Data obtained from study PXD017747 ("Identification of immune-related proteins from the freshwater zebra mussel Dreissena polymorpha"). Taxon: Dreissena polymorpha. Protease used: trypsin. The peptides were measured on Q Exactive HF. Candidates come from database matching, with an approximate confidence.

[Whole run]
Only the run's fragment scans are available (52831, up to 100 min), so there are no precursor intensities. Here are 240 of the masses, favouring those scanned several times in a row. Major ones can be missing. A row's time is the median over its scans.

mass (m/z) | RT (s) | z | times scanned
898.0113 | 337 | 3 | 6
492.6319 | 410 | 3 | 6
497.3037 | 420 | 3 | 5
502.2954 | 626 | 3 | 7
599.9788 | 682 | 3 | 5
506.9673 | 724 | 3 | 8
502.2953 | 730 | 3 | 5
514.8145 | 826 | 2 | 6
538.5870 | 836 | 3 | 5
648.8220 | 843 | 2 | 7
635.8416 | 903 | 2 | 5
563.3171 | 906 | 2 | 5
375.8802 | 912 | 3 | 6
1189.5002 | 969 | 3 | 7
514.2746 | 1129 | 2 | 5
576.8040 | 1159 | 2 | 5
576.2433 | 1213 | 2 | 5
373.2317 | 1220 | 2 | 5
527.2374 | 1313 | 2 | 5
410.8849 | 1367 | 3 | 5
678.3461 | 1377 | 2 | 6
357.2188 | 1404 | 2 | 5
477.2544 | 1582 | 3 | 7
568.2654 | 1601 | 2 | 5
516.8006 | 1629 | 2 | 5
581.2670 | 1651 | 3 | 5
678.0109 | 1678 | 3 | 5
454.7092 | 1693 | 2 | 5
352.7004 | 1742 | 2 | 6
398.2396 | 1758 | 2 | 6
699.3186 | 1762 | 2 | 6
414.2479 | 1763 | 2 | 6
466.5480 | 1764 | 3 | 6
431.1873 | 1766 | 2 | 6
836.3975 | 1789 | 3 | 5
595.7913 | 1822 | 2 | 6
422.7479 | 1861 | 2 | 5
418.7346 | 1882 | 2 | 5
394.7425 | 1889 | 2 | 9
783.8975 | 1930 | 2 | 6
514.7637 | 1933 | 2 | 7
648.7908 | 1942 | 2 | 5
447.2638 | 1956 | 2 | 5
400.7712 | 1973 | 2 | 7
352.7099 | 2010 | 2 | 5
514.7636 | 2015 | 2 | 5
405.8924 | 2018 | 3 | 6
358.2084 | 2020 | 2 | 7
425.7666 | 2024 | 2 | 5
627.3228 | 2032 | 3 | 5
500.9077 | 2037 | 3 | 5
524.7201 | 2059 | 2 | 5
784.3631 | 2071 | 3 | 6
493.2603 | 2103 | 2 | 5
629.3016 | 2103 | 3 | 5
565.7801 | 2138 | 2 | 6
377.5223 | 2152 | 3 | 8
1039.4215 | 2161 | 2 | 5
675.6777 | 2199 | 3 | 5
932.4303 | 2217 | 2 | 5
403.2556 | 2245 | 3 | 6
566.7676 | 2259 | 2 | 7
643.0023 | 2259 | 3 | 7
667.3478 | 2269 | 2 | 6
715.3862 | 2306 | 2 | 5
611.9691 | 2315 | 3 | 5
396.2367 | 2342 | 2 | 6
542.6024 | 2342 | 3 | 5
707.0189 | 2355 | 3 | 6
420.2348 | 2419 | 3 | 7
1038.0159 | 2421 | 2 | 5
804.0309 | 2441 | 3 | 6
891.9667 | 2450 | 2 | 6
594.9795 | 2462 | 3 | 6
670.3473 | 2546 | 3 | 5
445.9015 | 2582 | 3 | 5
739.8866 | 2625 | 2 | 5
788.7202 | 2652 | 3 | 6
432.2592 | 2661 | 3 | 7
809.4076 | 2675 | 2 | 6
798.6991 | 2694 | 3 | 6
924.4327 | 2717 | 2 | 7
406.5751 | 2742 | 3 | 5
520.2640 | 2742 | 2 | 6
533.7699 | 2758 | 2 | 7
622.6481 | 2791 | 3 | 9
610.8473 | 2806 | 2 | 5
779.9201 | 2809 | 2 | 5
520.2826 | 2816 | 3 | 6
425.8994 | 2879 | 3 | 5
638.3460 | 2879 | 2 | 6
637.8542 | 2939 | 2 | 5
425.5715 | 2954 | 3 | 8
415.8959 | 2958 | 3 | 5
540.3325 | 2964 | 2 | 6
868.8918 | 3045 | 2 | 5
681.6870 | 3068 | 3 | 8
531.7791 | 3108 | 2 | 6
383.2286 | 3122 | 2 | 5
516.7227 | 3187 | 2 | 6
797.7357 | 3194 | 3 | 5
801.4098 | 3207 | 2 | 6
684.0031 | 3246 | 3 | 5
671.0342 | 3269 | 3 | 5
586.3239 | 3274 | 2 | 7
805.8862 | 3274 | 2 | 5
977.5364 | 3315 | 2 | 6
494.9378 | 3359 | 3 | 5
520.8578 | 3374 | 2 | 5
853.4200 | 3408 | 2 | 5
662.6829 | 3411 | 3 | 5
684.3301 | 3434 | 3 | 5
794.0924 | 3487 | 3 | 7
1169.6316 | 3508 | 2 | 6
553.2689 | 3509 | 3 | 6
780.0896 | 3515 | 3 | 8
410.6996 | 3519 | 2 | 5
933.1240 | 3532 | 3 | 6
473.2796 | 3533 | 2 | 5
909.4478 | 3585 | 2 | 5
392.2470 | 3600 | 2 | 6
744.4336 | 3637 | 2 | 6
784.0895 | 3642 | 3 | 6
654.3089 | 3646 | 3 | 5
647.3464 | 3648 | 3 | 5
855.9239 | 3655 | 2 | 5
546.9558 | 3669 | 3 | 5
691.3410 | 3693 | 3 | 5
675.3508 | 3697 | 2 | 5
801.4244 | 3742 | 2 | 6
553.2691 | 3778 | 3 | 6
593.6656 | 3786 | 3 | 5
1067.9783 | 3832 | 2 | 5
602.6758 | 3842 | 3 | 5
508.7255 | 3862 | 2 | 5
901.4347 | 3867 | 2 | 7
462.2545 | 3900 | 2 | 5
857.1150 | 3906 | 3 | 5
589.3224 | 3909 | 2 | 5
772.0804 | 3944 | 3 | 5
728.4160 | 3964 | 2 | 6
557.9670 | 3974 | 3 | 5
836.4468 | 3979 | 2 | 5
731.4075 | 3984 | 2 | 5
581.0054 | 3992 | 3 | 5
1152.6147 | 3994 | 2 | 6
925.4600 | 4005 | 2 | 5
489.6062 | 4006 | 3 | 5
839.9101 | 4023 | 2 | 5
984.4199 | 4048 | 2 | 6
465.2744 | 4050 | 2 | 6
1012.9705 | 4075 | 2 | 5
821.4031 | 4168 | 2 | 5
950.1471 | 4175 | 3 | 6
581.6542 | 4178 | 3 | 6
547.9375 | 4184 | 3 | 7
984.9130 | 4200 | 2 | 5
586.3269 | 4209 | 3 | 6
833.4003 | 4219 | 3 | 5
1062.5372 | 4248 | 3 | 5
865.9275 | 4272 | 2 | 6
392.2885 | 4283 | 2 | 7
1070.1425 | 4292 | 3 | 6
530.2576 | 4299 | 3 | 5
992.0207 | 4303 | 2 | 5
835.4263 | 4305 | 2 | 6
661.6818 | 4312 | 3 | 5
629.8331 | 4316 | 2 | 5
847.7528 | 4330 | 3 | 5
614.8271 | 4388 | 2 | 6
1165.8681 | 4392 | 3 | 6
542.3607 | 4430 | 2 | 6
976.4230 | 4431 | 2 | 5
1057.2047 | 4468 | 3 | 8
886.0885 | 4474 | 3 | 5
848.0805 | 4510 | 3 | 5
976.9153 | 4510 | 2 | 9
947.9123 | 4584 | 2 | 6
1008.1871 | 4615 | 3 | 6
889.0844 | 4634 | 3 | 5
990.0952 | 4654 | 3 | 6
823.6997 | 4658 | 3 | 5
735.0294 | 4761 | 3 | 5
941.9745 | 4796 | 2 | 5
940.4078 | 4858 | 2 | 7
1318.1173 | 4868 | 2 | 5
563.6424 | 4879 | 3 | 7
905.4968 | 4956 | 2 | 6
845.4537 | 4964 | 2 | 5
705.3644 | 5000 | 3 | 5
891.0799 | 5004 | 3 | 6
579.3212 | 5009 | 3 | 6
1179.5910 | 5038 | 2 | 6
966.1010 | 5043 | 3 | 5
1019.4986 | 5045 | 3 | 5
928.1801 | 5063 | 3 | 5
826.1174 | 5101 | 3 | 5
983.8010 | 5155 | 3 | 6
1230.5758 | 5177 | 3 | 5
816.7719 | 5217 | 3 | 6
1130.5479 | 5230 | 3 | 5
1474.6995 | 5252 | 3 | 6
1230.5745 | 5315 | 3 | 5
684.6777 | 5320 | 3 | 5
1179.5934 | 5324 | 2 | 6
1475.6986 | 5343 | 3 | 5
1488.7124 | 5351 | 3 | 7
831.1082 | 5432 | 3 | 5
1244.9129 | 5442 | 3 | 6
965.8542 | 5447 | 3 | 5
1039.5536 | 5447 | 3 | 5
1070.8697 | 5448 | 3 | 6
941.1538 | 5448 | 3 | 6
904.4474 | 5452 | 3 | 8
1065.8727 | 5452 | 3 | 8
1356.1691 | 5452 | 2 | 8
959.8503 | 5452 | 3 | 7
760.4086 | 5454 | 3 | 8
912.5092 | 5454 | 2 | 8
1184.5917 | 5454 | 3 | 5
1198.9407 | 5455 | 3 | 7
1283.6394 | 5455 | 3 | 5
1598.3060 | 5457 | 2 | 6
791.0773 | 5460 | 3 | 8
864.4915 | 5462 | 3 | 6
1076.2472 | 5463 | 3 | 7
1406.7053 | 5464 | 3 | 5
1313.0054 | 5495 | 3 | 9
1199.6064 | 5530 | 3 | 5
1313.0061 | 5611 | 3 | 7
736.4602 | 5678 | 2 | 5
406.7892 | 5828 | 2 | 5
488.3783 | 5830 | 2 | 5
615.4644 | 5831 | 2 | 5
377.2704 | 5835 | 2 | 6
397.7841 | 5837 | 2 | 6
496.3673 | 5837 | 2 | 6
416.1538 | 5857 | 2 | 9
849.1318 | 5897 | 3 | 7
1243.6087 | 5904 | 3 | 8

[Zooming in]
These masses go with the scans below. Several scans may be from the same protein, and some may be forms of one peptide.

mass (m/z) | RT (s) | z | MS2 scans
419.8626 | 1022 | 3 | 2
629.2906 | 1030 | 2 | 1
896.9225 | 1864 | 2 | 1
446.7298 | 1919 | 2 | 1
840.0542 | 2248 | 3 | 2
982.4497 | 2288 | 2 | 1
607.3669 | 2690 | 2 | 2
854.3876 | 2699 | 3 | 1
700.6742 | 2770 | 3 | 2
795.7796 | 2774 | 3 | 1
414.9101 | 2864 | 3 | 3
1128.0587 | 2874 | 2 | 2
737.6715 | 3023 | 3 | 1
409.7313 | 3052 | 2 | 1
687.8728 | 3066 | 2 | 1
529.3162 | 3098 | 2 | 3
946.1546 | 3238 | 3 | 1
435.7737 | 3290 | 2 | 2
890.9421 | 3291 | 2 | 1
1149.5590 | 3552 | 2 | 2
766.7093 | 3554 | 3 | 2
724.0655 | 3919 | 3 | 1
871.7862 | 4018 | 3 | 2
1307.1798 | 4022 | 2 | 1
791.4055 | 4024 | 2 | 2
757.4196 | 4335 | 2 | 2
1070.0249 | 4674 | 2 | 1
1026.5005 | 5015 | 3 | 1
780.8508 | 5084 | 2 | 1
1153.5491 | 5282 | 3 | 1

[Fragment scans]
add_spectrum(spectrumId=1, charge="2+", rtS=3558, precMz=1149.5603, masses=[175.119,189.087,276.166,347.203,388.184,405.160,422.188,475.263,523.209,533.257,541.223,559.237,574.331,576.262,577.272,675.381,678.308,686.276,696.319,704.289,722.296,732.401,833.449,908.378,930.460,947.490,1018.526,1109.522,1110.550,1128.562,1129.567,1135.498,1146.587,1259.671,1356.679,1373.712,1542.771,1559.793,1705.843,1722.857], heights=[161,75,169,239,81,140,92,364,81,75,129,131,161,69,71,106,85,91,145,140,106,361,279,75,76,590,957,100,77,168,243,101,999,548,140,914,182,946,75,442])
Ion assignments: 175.12 = y1 +R | 276.17 = y2 +T | 347.20 = y3 +A | 475.26 = y4 +Q | 574.33 = y5 +V | 675.38 = y6 +T | 732.40 = y7 +G | 833.45 = y8 +T | 947.49 = y9 +N | 1018.53 = y10 +A | 1146.59 = y11 +Q | 1259.67 = y12 +L | 1373.71 = y13 +N | 1559.79 = y14 +W | 1722.86 = y15 +Y | 189.09 = b2 +TS | 405.16 = b4 +TD | 576.26 = b5 +K(carb) | 930.46 = y9-NH3 | 1129.57 = y11-NH3 | 1356.68 = y13-NH3 | 1542.77 = y14-NH3 | 1705.84 = y15-NH3 | 559.24 = b5-NH3 | 722.30 = b6-NH3 | 908.38 = b7-NH3 | 1135.50 = b9-NH3 | 388.18 = int. TDK(carb)
Hits:
#1 TSTDK(carb)YWNLQANTGTVQATR (probable, 90%)

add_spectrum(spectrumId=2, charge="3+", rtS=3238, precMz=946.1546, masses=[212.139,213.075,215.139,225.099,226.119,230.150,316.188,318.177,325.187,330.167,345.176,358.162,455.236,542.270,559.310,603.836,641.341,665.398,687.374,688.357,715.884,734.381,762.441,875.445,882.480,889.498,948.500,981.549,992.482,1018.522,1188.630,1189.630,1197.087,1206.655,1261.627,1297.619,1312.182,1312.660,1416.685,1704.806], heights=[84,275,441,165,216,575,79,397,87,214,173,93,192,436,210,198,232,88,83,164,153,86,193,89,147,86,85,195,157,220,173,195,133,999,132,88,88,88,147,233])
Ion assignments: 318.18 = y3 +NGK | 455.24 = y4 +H | 542.27 = y5 +S | 641.34 = y6 +V | 882.48 = y8 +QI | 981.55 = y9 +V | 1206.66 = y11 +PQ | 603.84 = y11^2 | 715.88 = y13^2 +SH | 1018.52 = y18^2 | 1197.09 = y21^2 +DEL | 215.14 = b2 +TI | 316.19 = b3 +T | 559.31 = b5 +KD | 688.36 = b6 +E | 948.50 = b8 +LF | 1188.63 = y11-H2O | 1189.63 = y11-NH3 | 212.14 = int. TK-H2O | 225.10 = int. SH | 226.12 = int. PQ | 230.15 = int. TK | 325.19 = int. PQV | 345.18 = int. TKD | 358.16 = int. DEL | 665.40 = int. PQVQIV
Hits:
#1 TITKDELFTIEDSHPQVQIVSHNGK (confident, 99%)

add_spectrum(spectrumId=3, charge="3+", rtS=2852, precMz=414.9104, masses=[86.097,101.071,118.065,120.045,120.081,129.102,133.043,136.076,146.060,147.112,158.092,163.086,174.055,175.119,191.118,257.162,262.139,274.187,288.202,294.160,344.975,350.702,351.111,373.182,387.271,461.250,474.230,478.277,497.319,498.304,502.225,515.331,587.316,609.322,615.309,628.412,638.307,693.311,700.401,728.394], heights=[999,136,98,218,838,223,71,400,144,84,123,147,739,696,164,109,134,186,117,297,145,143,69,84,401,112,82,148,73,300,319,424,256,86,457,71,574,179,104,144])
Ion assignments: 175.12 = y1 +R | 274.19 = y2 +V | 387.27 = y3 +I | 515.33 = y4 +Q | 628.41 = y5 +L | 373.18 = b3 +SER | 502.23 = b4 +E | 615.31 = b5 +L | 728.39 = b6 +L | 158.09 = y1-NH3 | 257.16 = y2-NH3 | 497.32 = y4-H2O | 498.30 = y4-NH3 | 474.23 = a4 | 587.32 = a5 | 700.40 = a6 | 86.10 = immonium L/I | 101.07 = immonium Q
Hits:
#1 SERELLQIVR (confident, 99%)

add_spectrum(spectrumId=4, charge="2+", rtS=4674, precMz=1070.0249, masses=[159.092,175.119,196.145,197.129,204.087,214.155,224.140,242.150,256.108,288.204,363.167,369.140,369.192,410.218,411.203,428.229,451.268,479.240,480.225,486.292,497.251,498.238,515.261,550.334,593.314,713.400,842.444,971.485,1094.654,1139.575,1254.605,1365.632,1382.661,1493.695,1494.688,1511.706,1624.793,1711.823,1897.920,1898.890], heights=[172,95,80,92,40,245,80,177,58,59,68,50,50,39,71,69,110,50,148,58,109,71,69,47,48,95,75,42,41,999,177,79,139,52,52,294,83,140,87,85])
Ion assignments: 175.12 = y1 +R | 288.20 = y2 +I | 451.27 = y3 +Y | 550.33 = y4 +V | 713.40 = y5 +Y | 842.44 = y6 +E | 971.49 = y7 +E | 1139.58 = y9 +PA | 1254.61 = y10 +D | 1382.66 = y11 +Q | 1511.71 = y12 +E | 1624.79 = y13 +I | 1711.82 = y14 +S | 242.15 = b2 +QI | 428.23 = b3 +W | 515.26 = b4 +S | 1365.63 = y11-NH3 | 1493.70 = y12-H2O | 1494.69 = y12-NH3 | 224.14 = b2-H2O | 410.22 = b3-H2O | 411.20 = b3-NH3 | 497.25 = b4-H2O | 498.24 = b4-NH3 | 214.16 = a2 | 159.09 = immonium W
Hits:
#1 QIWSIEQDPAEEYVYIR (confident, 99%)

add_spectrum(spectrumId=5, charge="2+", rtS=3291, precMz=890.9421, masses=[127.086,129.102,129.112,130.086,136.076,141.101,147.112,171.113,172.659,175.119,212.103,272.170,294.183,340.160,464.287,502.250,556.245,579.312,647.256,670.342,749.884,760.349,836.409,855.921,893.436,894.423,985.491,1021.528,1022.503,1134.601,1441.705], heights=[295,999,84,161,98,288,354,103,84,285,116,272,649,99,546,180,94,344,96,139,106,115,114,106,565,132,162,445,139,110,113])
Ion assignments: 147.11 = y1 +K | 294.18 = y2 +F | 464.29 = y4 +GL | 579.31 = y5 +N(deam) | 836.41 = y7 +EQ | 893.44 = y8 +G | 1021.53 = y9 +K | 1134.60 = y10 +L | 1441.71 = y12 +C(cam)F | 749.88 = y13^2 +G | 340.16 = b4 | 647.26 = b6 +C(cam)F | 760.35 = b7 +L | 129.10 = y1-H2O | 130.09 = y1-NH3 | 141.10 = a2 | 171.11 = int. GL | 212.10 = int. PN
Hits:
#1 APNGC(cam)FLKGEQN(deam)GLFK (confident, 99%)

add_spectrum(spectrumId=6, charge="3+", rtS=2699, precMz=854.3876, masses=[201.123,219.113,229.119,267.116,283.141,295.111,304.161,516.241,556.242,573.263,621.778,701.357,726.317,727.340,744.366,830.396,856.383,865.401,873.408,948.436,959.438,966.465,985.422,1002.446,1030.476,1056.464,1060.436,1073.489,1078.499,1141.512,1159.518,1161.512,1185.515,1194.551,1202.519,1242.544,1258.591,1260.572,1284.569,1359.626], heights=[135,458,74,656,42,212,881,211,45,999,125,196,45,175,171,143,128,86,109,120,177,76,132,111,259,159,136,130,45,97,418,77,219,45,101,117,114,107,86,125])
Ion assignments: 304.16 = y2 +ER | 516.24 = y4 +PD | 573.26 = y5 +G | 744.37 = y6 +K(carb) | 873.41 = y7 +E | 1002.45 = y8 +E | 1073.49 = y9 +A | 1202.52 = y10 +E | 295.11 = b2 +YM | 726.32 = b6 | 1060.44 = b9 +YGN | 1159.52 = b10 +V | 1260.57 = b11 +T | 1359.63 = b12 +V | 556.24 = y5-NH3 | 727.34 = y6-NH3 | 856.38 = y7-NH3 | 985.42 = y8-NH3 | 1056.46 = y9-NH3 | 1185.52 = y10-NH3 | 1284.57 = y11-NH3 | 1141.51 = b10-H2O | 1242.54 = b11-H2O | 621.78 = b11-H2O^2 | 267.12 = a2 | 201.12 = int. VT | 229.12 = int. VE
Hits:
#1 YMTSDKYGNVTVEAEEK(carb)GPDER (probable, 90%)

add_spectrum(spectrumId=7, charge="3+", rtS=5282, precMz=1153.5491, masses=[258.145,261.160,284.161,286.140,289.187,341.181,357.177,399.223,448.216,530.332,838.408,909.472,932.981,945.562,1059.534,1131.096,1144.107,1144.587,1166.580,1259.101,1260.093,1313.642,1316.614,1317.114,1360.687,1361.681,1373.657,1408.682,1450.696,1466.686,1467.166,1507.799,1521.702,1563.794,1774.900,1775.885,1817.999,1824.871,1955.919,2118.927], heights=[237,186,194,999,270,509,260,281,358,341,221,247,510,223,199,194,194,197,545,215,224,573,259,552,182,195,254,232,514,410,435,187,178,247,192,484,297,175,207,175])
Ion assignments: 448.22 = y4 | 838.41 = y7 +FKD | 1166.58 = y11 | 1313.64 = y12 +F | 1563.79 = y14 +IH | 1259.10 = y22^2 | 1316.61 = y23^2 +D | 1408.68 = y25^2 +AI | 286.14 = b3 +DGL | 399.22 = b4 +L | 1521.70 = y27-NH3^2 | 258.15 = a3 | 357.18 = int. LQD | 1317.11 = y23^2 isotope
Hits:
#1 DGLLQDAIDANTLYMMEIHFGSLAFKDSEGR selected as M+1 (possible, 50%)
#2 DGLLQDAIDAN(deam)TLYMMEIHFGSLAFKDSEGR (unlikely, 25%)
#3 DGLLQ(deam)DAIDANTLYMMEIHFGSLAFKDSEGR (unlikely, 10%)

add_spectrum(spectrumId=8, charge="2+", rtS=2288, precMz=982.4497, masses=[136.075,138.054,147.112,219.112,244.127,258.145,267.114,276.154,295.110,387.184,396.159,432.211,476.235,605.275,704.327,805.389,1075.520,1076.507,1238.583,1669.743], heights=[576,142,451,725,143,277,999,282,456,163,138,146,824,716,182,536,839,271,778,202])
Compared with scan 6, the neutral mass is about 597.26 Da lighter. The peaks in common include scan 6's b2. Moved by the same mass: scan 6's y6 to 147.11 (y1 here), y7 to 276.15 (y2 here), y9 to 476.24 (y4 here), y10 to 605.28 (y5 here).
Ion assignments: 147.11 = y1 +K | 276.15 = y2 +E | 476.24 = y4 +AE | 605.28 = y5 +E | 805.39 = y7 +TV | 1075.52 = y10 +GNV | 1238.58 = y11 +Y | 295.11 = b2 +YM | 396.16 = b3 +T | 258.15 = y2-H2O | 387.18 = y3-H2O | 267.11 = a2 | 244.13 = int. DK | 136.08 = immonium Y
Hits:
#1 YMTSDKYGNVTVEAEEK (confident, 99%)

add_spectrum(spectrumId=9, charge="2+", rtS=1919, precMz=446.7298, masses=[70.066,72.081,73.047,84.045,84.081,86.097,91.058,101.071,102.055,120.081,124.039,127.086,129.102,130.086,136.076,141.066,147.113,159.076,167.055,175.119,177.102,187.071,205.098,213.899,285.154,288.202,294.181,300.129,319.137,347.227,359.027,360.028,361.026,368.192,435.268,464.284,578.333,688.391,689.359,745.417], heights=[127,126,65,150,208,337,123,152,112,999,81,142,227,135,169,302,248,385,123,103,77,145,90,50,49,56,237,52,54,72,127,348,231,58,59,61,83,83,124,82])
Compared with scan 5, the neutral mass is about 888.42 Da lighter. Recurring here: scan 5's y1, y2 and y4.
Ion assignments: 147.11 = y1 +K | 294.18 = y2 +F | 464.28 = y4 +GL | 578.33 = y5 +N | 187.07 = b2 +GE | 129.10 = y1-H2O | 130.09 = y1-NH3 | 689.36 = y6-NH3 | 159.08 = a2 | 285.15 = int. NGL | 300.13 = int. QNG | 84.05 = immonium E-H2O | 84.08 = immonium K-NH3 | 86.10 = immonium L/I | 101.07 = immonium Q | 102.06 = immonium E | 120.08 = immonium F
Hits:
#1 GEQNGLFK (confident, 99%)

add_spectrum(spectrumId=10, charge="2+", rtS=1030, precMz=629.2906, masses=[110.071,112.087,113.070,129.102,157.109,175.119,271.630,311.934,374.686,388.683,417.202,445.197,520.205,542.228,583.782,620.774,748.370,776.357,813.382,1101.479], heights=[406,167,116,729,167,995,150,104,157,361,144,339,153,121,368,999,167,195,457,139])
Ion assignments: 175.12 = y1 +R | 813.38 = y6 | 1101.48 = y9 +GC(cam)A | 445.20 = b4 | 271.63 = b5^2 +P | 776.36 = b7 +PH | 388.68 = b7^2 | 542.23 = b9^2 +FC(cam) | 157.11 = y1-H2O | 417.20 = a4 | 748.37 = a7 | 620.77 = parent-NH3^2 | 110.07 = immonium H | 112.09 = immonium R-NH3
Hits:
#1 RGC(cam)APPHFC(cam)R (confident, 98%)

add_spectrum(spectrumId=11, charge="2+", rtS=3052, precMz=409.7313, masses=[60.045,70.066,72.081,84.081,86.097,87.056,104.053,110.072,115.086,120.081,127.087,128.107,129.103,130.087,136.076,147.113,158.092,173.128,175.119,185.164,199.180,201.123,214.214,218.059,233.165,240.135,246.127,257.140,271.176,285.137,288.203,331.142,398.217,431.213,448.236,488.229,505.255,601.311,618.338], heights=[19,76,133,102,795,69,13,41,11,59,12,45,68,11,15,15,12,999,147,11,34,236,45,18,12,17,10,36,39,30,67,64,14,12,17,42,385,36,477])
Ion assignments: 175.12 = y1 +R | 288.20 = y2 +L | 448.24 = y3 +C(cam) | 505.26 = y4 +G | 618.34 = y5 +L | 201.12 = b2 +SL | 158.09 = y1-NH3 | 271.18 = y2-NH3 | 488.23 = y4-NH3 | 601.31 = y5-NH3 | 60.05 = a1 | 173.13 = a2 | 218.06 = int. GC(cam) | 331.14 = int. LGC(cam) | 86.10 = immonium L/I
Hits:
#1 SLLGC(cam)LR (probable, 85%)

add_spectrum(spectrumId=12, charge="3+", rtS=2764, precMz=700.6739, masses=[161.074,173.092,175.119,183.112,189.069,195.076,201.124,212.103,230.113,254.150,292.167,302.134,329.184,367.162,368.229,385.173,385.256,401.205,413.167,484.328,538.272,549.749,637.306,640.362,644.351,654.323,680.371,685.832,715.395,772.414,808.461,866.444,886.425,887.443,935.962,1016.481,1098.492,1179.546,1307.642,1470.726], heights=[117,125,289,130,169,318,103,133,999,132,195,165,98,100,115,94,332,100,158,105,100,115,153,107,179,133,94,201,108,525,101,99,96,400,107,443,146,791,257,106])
Ion assignments: 175.12 = y1 +R | 385.26 = y3 +PL | 484.33 = y4 +V | 644.35 = y5 +C(cam) | 715.40 = y6 +A | 772.41 = y7 +G | 887.44 = y8 +D | 1016.48 = y9 +E | 1179.55 = y10 +Y | 1307.64 = y11 +K | 654.32 = y11^2 | 1470.73 = y12 +Y | 886.43 = y15^2 +TAE | 935.96 = y16^2 +V | 230.11 = b2 +TQ | 329.18 = b3 +V | 368.23 = y3-NH3 | 212.10 = b2-H2O | 173.09 = int. TA | 183.11 = int. VT-H2O | 201.12 = int. VT | 292.17 = int. YK | 302.13 = int. TAE | 401.21 = int. VTAE
Hits:
#1 TQVTAEYKYEDGAC(cam)VPLR (confident, 99%)

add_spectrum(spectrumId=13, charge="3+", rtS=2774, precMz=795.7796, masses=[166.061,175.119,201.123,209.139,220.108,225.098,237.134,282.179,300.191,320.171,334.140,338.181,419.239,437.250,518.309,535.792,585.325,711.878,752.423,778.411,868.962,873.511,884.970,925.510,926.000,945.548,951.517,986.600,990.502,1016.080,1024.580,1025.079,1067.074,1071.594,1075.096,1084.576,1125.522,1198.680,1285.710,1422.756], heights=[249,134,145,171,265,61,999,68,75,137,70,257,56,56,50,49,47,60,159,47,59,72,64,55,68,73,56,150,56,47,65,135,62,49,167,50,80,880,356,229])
Ion assignments: 873.51 = y7 | 986.60 = y8 +I | 1198.68 = y10 +PD | 1285.71 = y11 +S | 1422.76 = y12 +H | 711.88 = y12^2 | 868.96 = y15^2 +SVQ | 925.51 = y16^2 +I | 1024.58 = y18^2 +VV | 1075.10 = y19^2 +T | 237.13 = b2 +VH | 338.18 = b3 +T | 437.25 = b4 +V | 1016.08 = y18-NH3^2 | 320.17 = b3-H2O | 419.24 = b4-H2O | 518.31 = b5-H2O | 945.55 = b9-H2O | 585.33 = b11-H2O^2 | 209.14 = a2 | 201.12 = int. TV | 225.10 = int. HS | 282.18 = int. TVV-H2O | 300.19 = int. TVV | 1025.08 = y18^2 isotope
Hits:
#1 VHTVVISVQHSPDITVEQLRK (confident, 99%)

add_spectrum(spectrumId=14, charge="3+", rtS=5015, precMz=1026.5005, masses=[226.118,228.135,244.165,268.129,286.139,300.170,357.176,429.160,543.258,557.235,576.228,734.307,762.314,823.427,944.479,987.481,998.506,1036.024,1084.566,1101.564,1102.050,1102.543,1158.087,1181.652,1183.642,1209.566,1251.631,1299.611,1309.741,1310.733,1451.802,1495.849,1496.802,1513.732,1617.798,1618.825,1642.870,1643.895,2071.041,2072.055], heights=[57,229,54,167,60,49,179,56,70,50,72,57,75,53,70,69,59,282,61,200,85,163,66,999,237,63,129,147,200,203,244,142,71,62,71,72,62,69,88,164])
Ion assignments: 1181.65 = y11 | 1309.74 = y12 +K | 1642.87 = y14 +FW | 2071.04 = y18 | 1036.02 = y18^2 | 1158.09 = y20^2 +LM | 557.24 = b6-H2O | 268.13 = int. PST-H2O | 286.14 = int. PST | 357.18 = int. PSTA | 429.16 = int. PSDE | 543.26 = int. PSTAW | 576.23 = int. PSDEF | 2072.06 = y18 isotope
Hits:
#1 SMPSTAWLMPSDEFWKPDEVLVVSPAR selected as M+2 (probable, 90%)

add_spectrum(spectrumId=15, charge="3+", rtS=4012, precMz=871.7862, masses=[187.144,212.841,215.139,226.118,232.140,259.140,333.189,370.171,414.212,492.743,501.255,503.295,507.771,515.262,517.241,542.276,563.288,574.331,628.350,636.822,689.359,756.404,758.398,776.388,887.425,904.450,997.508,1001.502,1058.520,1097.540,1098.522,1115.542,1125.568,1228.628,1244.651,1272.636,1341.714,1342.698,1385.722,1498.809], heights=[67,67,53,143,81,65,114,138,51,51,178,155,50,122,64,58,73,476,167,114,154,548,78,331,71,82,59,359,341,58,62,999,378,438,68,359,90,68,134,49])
Ion assignments: 232.14 = y2 +GR | 333.19 = y3 +T | 503.30 = y5 +GL | 574.33 = y6 +A | 689.36 = y7 +D | 776.39 = y8 +S | 904.45 = y9 +Q | 1001.50 = y10 +P | 501.26 = y10^2 | 1058.52 = y11 +G | 1115.54 = y12 +G | 1228.63 = y13 +I | 1341.71 = y14 +I | 215.14 = b2 +TI | 515.26 = b4 +YH | 628.35 = b5 +L | 756.40 = b6 +Q | 997.51 = b9 +PSG | 1125.57 = b10 +Q | 563.29 = b10^2 | 1272.64 = b11 +F | 636.82 = b11^2 | 1385.72 = b12 +I | 1498.81 = b13 +I | 887.43 = y9-NH3 | 492.74 = y10-NH3^2 | 1097.54 = y12-H2O | 1098.52 = y12-NH3 | 187.14 = a2 | 1244.65 = a11 | 226.12 = int. QP | 370.17 = int. QPSG | 414.21 = int. IYH | 517.24 = int. PSGQF | 542.28 = int. YHLQ
Hits:
#1 TIYHLQPSGQFIIGGPQSDAGLTGR (confident, 99%)

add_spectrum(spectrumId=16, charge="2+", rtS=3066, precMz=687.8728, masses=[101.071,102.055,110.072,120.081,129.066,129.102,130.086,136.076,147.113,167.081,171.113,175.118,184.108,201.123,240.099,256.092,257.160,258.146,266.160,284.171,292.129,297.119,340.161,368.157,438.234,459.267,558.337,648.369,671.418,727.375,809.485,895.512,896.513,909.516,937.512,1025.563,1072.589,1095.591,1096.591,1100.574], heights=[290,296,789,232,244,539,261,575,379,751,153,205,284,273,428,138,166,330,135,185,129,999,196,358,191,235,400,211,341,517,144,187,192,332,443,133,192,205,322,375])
Ion assignments: 147.11 = y1 +K | 438.23 = y3 +YQ | 648.37 = y5 +PI | 727.38 = b6 | 937.51 = b8 +PI | 1100.57 = b9 +Y | 129.10 = y1-H2O | 130.09 = y1-NH3 | 257.16 = y2-H2O | 258.15 = y2-NH3 | 201.12 = a2 | 909.52 = a8 | 101.07 = immonium Q | 136.08 = immonium Y
Hits:
#1 DLNLRDPIYQK (probable, 90%)
Probable second peptide in the scan: QMEQDC(cam)AVAESHLVNIGR (3+), giving 175.12 = y1 | 459.27 = y4 | 558.34 = y5 | 671.42 = y6 | 895.51 = y8 | 1095.59 = y10

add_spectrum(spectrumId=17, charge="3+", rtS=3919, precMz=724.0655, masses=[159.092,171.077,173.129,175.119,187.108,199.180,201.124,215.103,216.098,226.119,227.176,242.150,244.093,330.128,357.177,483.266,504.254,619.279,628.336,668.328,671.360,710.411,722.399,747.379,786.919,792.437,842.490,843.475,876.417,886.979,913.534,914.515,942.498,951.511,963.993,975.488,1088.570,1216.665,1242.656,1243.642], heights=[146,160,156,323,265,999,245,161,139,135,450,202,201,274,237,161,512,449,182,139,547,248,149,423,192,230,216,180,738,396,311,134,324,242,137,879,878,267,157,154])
Ion assignments: no ion series assigned
Hits: unidentified

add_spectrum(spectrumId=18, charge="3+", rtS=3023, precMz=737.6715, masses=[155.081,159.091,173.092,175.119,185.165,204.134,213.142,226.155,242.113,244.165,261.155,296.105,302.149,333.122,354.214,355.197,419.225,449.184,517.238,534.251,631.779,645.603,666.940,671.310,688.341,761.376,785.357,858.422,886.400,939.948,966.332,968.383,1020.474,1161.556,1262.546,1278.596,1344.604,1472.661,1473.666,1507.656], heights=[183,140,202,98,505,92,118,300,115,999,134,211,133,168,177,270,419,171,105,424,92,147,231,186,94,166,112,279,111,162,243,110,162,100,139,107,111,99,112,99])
Ion assignments: 244.17 = y2 +PK | 1161.56 = y9 | 761.38 = y12^2 +FGR | 858.42 = y14^2 +GH | 939.95 = y15^2 +Y | 173.09 = b2 +TA | 333.12 = b3 +C(cam) | 226.16 = y2-H2O | 354.21 = y3-H2O | 355.20 = y3-NH3 | 155.08 = b2-H2O | 159.09 = immonium W
Hits:
#1 TAC(cam)YGHFGRPEFTWEQPK (probable, 90%)

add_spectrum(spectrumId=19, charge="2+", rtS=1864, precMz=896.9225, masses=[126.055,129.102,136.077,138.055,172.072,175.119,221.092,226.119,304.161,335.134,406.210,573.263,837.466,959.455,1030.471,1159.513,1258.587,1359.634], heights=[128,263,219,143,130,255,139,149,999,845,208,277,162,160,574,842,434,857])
Ion assignments: 175.12 = y1 +R | 304.16 = y2 +E | 573.26 = y5 +GPD | 1030.47 = y9 | 1159.51 = y10 +E | 1258.59 = y11 +V | 1359.63 = y12 +T | 221.09 = b2 +YG | 335.13 = b3 +N | 172.07 = int. GN | 136.08 = immonium Y
Hits:
#1 YGNVTVEAEEKGPDER (confident, 99%)

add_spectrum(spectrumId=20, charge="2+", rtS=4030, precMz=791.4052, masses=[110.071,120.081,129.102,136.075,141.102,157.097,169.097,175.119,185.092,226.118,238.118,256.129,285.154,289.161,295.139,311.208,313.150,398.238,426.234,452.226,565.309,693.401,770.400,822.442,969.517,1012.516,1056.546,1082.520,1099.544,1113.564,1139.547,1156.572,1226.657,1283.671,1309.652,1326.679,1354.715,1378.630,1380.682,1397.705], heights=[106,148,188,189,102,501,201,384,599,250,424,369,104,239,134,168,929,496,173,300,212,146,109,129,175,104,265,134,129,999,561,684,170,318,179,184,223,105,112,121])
Ion assignments: no ion series assigned
Hits: not identified

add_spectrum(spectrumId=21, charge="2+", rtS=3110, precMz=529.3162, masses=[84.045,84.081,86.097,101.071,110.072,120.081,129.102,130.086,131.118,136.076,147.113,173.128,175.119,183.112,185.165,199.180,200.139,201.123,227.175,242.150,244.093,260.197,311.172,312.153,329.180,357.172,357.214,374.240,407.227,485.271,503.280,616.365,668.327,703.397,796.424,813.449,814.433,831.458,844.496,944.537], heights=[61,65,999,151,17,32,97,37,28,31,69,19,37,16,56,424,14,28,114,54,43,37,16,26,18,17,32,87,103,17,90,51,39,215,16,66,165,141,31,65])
Ion assignments: 147.11 = y1 +K | 260.20 = y2 +L | 374.24 = y3 +N | 503.28 = y4 +E | 616.37 = y5 +L | 703.40 = y6 +S | 831.46 = y7 +Q | 944.54 = y8 +L | 227.18 = b2 +IL | 129.10 = y1-H2O | 130.09 = y1-NH3 | 357.21 = y3-NH3 | 485.27 = y4-H2O | 813.45 = y7-H2O | 814.43 = y7-NH3 | 407.23 = y7-H2O^2 | 199.18 = a2 | 173.13 = int. SL-CO | 183.11 = int. SL-H2O | 201.12 = int. SL | 242.15 = int. LQ | 244.09 = int. EN | 311.17 = int. LQS-H2O | 329.18 = int. LQS | 84.05 = immonium E-H2O | 84.08 = immonium K-NH3 | 86.10 = immonium L/I | 101.07 = immonium Q
Hits:
#1 ILQSLENLK (confident, 99%)

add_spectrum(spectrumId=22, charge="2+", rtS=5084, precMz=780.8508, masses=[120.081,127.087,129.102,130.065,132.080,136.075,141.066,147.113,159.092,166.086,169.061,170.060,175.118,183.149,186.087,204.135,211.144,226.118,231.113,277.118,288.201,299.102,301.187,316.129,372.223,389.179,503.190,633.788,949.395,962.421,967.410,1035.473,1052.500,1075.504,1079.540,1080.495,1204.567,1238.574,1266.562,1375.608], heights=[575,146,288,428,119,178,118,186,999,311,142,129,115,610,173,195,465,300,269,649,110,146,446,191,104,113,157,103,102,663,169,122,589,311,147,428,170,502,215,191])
Ion assignments: no ion series assigned
Hits: no confident match

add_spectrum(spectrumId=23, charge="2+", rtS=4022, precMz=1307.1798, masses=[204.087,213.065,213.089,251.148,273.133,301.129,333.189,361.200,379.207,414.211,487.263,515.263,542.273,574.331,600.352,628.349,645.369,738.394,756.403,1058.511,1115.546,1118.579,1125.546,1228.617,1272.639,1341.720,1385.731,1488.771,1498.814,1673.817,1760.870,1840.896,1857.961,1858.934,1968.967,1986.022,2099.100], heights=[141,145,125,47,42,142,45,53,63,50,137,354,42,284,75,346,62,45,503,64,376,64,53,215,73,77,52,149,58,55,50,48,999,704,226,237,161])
Same neutral mass as scan 15, at another charge and at about the same time. Shared peaks include that scan's b12, b13, y3, y6, y11, y12, y13 and y14.
Ion assignments: 333.19 = y3 +TGR | 574.33 = y6 +AGL | 1058.51 = y11 | 1115.55 = y12 +G | 1228.62 = y13 +I | 1341.72 = y14 +I | 1488.77 = y15 +F | 1760.87 = y18 +SGQ | 1857.96 = y19 +P | 1986.02 = y20 +Q | 2099.10 = y21 +L | 1118.58 = y22^2 +H | 515.26 = b4 | 628.35 = b5 +L | 756.40 = b6 +Q | 1272.64 = b11 | 1385.73 = b12 +I | 1498.81 = b13 +I | 1840.90 = y19-NH3 | 1968.97 = y20-NH3 | 738.39 = b6-H2O | 600.35 = a5 | 273.13 = int. YH-CO | 301.13 = int. YH | 379.21 = int. HLQ | 414.21 = int. IYH | 542.27 = int. YHLQ
Hits:
#1 TIYHLQPSGQFIIGGPQSDAGLTGR (confident, 99%)

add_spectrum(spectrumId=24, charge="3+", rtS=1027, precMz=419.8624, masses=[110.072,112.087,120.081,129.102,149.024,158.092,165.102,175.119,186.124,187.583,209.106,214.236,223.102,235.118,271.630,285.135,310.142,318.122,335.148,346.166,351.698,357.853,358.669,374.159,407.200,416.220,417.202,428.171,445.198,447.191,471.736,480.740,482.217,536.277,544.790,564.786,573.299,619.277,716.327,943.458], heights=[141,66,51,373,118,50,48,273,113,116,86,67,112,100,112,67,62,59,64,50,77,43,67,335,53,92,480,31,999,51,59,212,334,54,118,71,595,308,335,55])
The same neutral mass as scan 10, at another charge and at about the same time. Shared peaks include that scan's b4, b5^2 and y1.
Ion assignments: 175.12 = y1 +R | 335.15 = y2 +C(cam) | 482.22 = y3 +F | 619.28 = y4 +H | 310.14 = y4^2 | 716.33 = y5 +P | 358.67 = y5^2 | 407.20 = y6^2 +P | 374.16 = b3 +RGC(cam) | 187.58 = b3^2 | 445.20 = b4 +A | 223.10 = b4^2 | 271.63 = b5^2 +P | 158.09 = y1-NH3 | 318.12 = y2-NH3 | 428.17 = b4-NH3 | 346.17 = a3 | 417.20 = a4 | 235.12 = int. PH | 285.14 = int. HF | 110.07 = immonium H | 112.09 = immonium R-NH3 | 120.08 = immonium F
Hits:
#1 RGC(cam)APPHFC(cam)R (confident, 99%)

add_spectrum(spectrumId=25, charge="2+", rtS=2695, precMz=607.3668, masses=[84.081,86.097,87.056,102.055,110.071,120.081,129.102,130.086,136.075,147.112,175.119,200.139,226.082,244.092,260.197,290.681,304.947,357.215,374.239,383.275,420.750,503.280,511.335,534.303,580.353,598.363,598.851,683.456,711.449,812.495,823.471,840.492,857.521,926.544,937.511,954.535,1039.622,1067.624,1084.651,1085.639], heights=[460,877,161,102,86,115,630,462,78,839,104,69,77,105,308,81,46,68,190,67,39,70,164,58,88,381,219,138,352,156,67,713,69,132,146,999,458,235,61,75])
Against scan 21, the neutral mass is about 156.10 Da heavier. Shared peaks include scan 21's y1, y2, y3 and y4. Shifted by that mass: scan 21's b2 to 383.28 (b3 here).
Ion assignments: 147.11 = y1 +K | 260.20 = y2 +L | 374.24 = y3 +N | 503.28 = y4 +E | 383.28 = b3 +RIL | 511.34 = b4 +Q | 598.36 = b5 +S | 711.45 = b6 +L | 840.49 = b7 +E | 420.75 = b7^2 | 954.54 = b8 +N | 1067.62 = b9 +L | 129.10 = y1-H2O | 130.09 = y1-NH3 | 357.22 = y3-NH3 | 1039.62 = y9-H2O | 580.35 = b5-H2O | 290.68 = b5-H2O^2 | 823.47 = b7-NH3 | 937.51 = b8-NH3 | 683.46 = a6 | 812.50 = a7 | 926.54 = a8 | 598.85 = parent-NH3^2 | 226.08 = int. EN-H2O | 244.09 = int. EN | 84.08 = immonium K-NH3 | 86.10 = immonium L/I | 87.06 = immonium N | 102.06 = immonium E
Hits:
#1 RILQSLENLK (confident, 99%)

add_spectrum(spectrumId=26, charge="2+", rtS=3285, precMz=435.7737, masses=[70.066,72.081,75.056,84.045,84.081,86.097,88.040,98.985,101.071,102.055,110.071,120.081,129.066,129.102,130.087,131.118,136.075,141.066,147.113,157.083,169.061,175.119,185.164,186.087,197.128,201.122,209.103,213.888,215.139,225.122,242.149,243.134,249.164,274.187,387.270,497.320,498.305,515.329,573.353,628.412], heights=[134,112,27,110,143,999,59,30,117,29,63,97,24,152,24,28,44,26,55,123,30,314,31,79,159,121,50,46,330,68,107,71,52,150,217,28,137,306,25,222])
Against scan 3, the neutral mass is about 372.18 Da lighter. Shared peaks include scan 3's y1, y2, y3, y4 and y5. Shifted by that mass: that scan's b5 to 243.13 (b2 here).
Ion assignments: 175.12 = y1 +R | 274.19 = y2 +V | 387.27 = y3 +I | 515.33 = y4 +Q | 628.41 = y5 +L | 243.13 = b2 +EL | 497.32 = y4-H2O | 498.31 = y4-NH3 | 225.12 = b2-H2O | 102.06 = a1 | 215.14 = a2 | 242.15 = int. LQ | 72.08 = immonium V | 84.05 = immonium E-H2O | 86.10 = immonium L/I | 101.07 = immonium Q
Hits:
#1 ELLQIVR (probable, 90%)

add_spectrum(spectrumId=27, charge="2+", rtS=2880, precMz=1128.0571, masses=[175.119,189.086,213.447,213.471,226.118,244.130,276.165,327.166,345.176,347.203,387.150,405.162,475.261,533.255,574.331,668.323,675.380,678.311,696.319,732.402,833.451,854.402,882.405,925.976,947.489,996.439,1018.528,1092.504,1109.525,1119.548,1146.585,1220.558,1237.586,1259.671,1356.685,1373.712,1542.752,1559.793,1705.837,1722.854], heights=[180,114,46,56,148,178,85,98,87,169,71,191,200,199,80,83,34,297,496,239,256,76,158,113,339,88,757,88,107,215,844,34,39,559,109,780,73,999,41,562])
Relative to scan 1, the neutral mass is about 43.01 Da lighter. Recurring here: that scan's y8, y9, y10, y11, y12, y13, y14 and y15. Moved by the same mass: that scan's b5 to 533.26.
Ion assignments: 175.12 = y1 +R | 276.17 = y2 +T | 347.20 = y3 +A | 475.26 = y4 +Q | 574.33 = y5 +V | 675.38 = y6 +T | 732.40 = y7 +G | 833.45 = y8 +T | 947.49 = y9 +N | 1018.53 = y10 +A | 1146.59 = y11 +Q | 1259.67 = y12 +L | 1373.71 = y13 +N | 1559.79 = y14 +W | 1722.85 = y15 +Y | 925.98 = y16^2 +K | 189.09 = b2 +TS | 405.16 = b4 +TD | 533.26 = b5 +K | 696.32 = b6 +Y | 882.41 = b7 +W | 996.44 = b8 +N | 1109.53 = b9 +L | 1237.59 = b10 +Q | 1356.69 = y13-NH3 | 1542.75 = y14-NH3 | 1705.84 = y15-NH3 | 387.15 = b4-H2O | 678.31 = b6-H2O | 1092.50 = b9-NH3 | 1220.56 = b10-NH3 | 668.32 = a6 | 854.40 = a7 | 1119.55 = parent-NH3^2 | 244.13 = int. DK | 327.17 = int. TDK-H2O | 345.18 = int. TDK
Hits:
#1 TSTDKYWNLQANTGTVQATR (confident, 99%)

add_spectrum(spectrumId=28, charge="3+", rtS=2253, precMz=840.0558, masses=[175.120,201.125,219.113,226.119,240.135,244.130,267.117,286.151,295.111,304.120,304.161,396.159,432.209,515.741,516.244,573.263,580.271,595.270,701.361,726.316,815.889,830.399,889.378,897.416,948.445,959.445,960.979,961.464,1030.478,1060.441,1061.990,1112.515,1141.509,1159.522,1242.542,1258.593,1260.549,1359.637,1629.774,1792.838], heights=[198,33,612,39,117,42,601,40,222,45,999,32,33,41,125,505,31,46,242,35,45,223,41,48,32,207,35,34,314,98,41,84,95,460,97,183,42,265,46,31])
Compared with scan 6, this peptide measures about 43.00 Da lighter. Recurring here: scan 6's b6, b9, b10, b11, b12, y2, y4 and y5. Shifted by that mass: scan 6's y6 to 701.36, y7 to 830.40, y8 to 959.45, y9 to 1030.48.
Ion assignments: 175.12 = y1 +R | 304.16 = y2 +E | 516.24 = y4 +PD | 573.26 = y5 +G | 701.36 = y6 +K | 830.40 = y7 +E | 959.45 = y8 +E | 1030.48 = y9 +A | 515.74 = y9^2 | 580.27 = y10^2 +E | 1258.59 = y11 +V | 1629.77 = y15 | 1792.84 = y16 +Y | 960.98 = y17^2 +K | 1061.99 = y19^2 +SD | 1112.52 = y20^2 +T | 295.11 = b2 +YM | 396.16 = b3 +T | 726.32 = b6 +SDK | 889.38 = b7 +Y | 1060.44 = b9 +GN | 1159.52 = b10 +V | 1260.55 = b11 +T | 1359.64 = b12 +V | 286.15 = y2-H2O | 1141.51 = b10-H2O | 1242.54 = b11-H2O | 267.12 = a2 | 201.13 = int. VT | 244.13 = int. DK | 432.21 = int. TSDK
Hits:
#1 YMTSDKYGNVTVEAEEKGPDER (confident, 99%)

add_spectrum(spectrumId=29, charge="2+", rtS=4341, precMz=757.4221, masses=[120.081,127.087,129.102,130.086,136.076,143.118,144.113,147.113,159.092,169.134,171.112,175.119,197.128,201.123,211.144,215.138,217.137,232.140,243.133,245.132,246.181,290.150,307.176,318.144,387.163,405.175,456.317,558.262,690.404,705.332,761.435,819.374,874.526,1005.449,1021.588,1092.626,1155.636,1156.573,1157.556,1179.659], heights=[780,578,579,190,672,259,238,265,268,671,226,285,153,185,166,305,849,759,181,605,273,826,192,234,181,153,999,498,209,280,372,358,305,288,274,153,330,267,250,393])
Ion assignments: 147.11 = y1 +K | 246.18 = y2 +V | 456.32 = y4 +PI | 1155.64 = y11 | 245.13 = b2 +LM | 129.10 = y1-H2O | 130.09 = y1-NH3 | 217.14 = a2
Hits:
#1 LMISGDNLNVPIVK selected as M+1 (likely, 70%)

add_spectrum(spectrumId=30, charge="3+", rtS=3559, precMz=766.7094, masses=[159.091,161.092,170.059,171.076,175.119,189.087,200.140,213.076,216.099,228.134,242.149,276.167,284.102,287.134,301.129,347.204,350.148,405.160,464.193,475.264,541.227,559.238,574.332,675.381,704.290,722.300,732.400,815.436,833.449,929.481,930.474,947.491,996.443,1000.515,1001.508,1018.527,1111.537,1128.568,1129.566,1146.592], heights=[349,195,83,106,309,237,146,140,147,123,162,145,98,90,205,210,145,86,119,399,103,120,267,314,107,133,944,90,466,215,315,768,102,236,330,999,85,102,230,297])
The same neutral mass as scan 1, at another charge and at about the same time. Recurring here: that scan's y4, y5, y6, y7, y8, y9, y10 and y11.
Ion assignments: 175.12 = y1 +R | 276.17 = y2 +T | 347.20 = y3 +A | 475.26 = y4 +Q | 574.33 = y5 +V | 675.38 = y6 +T | 732.40 = y7 +G | 833.45 = y8 +T | 947.49 = y9 +N | 1018.53 = y10 +A | 1146.59 = y11 +Q | 189.09 = b2 +TS | 405.16 = b4 +TD | 815.44 = y8-H2O | 929.48 = y9-H2O | 1000.52 = y10-H2O | 1001.51 = y10-NH3 | 1128.57 = y11-H2O | 1129.57 = y11-NH3 | 171.08 = b2-H2O | 559.24 = b5-NH3 | 722.30 = b6-NH3 | 161.09 = a2 | 200.14 = int. NL-CO | 216.10 = int. NT | 228.13 = int. NL | 242.15 = int. LQ | 287.13 = int. DK(carb) | 301.13 = int. WN | 350.15 = int. YW | 464.19 = int. YWN | 159.09 = immonium W
Hits:
#1 TSTDK(carb)YWNLQANTGTVQATR (probable, 90%)

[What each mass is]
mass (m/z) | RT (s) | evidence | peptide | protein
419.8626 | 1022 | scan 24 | RGC(cam)APPHFC(cam)R | Small ribosomal subunit protein eS19 (A0A9D3YP01)
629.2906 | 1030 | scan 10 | RGC(cam)APPHFC(cam)R | Small ribosomal subunit protein eS19 (A0A9D3YP01)
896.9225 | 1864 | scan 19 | YGNVTVEAEEKGPDER | Fascin (A0A9D4LMM8)
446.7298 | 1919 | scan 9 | GEQNGLFK | Fascin (A0A9D4LMM8)
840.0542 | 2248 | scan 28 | YMTSDKYGNVTVEAEEKGPDER | Fascin (A0A9D4LMM8)
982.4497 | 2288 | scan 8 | YMTSDKYGNVTVEAEEK | Fascin (A0A9D4LMM8)
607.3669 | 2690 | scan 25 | RILQSLENLK | Small ribosomal subunit protein eS19 (A0A9D3YP01)
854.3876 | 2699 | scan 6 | YMTSDKYGNVTVEAEEK(carb)GPDER | Fascin (A0A9D4LMM8)
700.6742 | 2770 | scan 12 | TQVTAEYKYEDGAC(cam)VPLR | S-adenosylmethionine synthase (A0A9D4RC16)
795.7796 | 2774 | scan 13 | VHTVVISVQHSPDITVEQLRK | S-adenosylmethionine synthase (A0A9D4RC16)
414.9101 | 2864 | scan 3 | SERELLQIVR | S-adenosylmethionine synthase (A0A9D4RC16)
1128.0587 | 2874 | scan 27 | TSTDKYWNLQANTGTVQATR | Fascin (A0A9D4LMM8)
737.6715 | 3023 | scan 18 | TAC(cam)YGHFGRPEFTWEQPK | S-adenosylmethionine synthase (A0A9D4RC16)
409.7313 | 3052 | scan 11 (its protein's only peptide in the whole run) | SLLGC(cam)LR | Group XV phospholipase A2 (A0A9D4IH45) (rests on one peptide)
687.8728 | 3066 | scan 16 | DLNLRDPIYQK | S-adenosylmethionine synthase (A0A9D4RC16)
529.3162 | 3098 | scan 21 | ILQSLENLK | Small ribosomal subunit protein eS19 (A0A9D3YP01)
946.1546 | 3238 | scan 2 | TITKDELFTIEDSHPQVQIVSHNGK | Fascin (A0A9D4LMM8)
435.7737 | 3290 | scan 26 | ELLQIVR | S-adenosylmethionine synthase (A0A9D4RC16)
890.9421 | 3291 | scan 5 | APNGC(cam)FLKGEQN(deam)GLFK | Fascin (A0A9D4LMM8)
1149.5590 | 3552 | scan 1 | TSTDK(carb)YWNLQANTGTVQATR | Fascin (A0A9D4LMM8)
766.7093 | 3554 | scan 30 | TSTDK(carb)YWNLQANTGTVQATR | Fascin (A0A9D4LMM8)
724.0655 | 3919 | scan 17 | unlabelled | -
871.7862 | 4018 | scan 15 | TIYHLQPSGQFIIGGPQSDAGLTGR | S-adenosylmethionine synthase (A0A9D4RC16)
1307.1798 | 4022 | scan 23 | TIYHLQPSGQFIIGGPQSDAGLTGR | S-adenosylmethionine synthase (A0A9D4RC16)
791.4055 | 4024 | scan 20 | unlabelled | -
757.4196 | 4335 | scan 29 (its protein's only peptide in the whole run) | LMISGDNLNVPIVK selected as M+1 (uncertain) | Group XV phospholipase A2 (A0A9D4IH45), if the peptide is right (rests on one peptide)
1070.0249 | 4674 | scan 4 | QIWSIEQDPAEEYVYIR | Fascin (A0A9D4LMM8)
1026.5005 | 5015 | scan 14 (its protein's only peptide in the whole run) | SMPSTAWLMPSDEFWKPDEVLVVSPAR selected as M+2 | Group XV phospholipase A2 (A0A9D4IH45) (rests on one peptide)
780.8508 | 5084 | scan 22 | unlabelled | -
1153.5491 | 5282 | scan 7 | DGLLQDAIDANTLYMMEIHFGSLAFKDSEGR selected as M+1 (uncertain) | Fascin (A0A9D4LMM8)

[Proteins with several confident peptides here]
- Scans 1, 2, 4, 5, 6, 7, 8, 9, 19, 27, 28 and 30: 9 peptides of Fascin (DPMN_023724, A0A9D4LMM8). These scans cover residues 48-64, 70-91, 199-229, 245-269, 309-328 and 465-480 of its 494 residues.
- Scans 3, 12, 13, 15, 16, 18, 23 and 26: 7 peptides of S-adenosylmethionine synthase (DPMN_024154, A0A9D4RC16). These scans cover residues 202-240, 260-284, 361-370 and 383-411 of its 415 residues.
- Scans 10, 21, 24 and 25: 3 peptides of Small ribosomal subunit protein eS19 (DPMN_076934, A0A9D3YP01). These scans cover residues 266-275 and 283-292 of its 330 residues.
- Scans 11 and 14: 2 peptides of Group XV phospholipase A2 (DPMN_173635, A0A9D4IH45). These scans cover residues 250-276 and 358-364 of its 403 residues. Scan 29 may belong here too.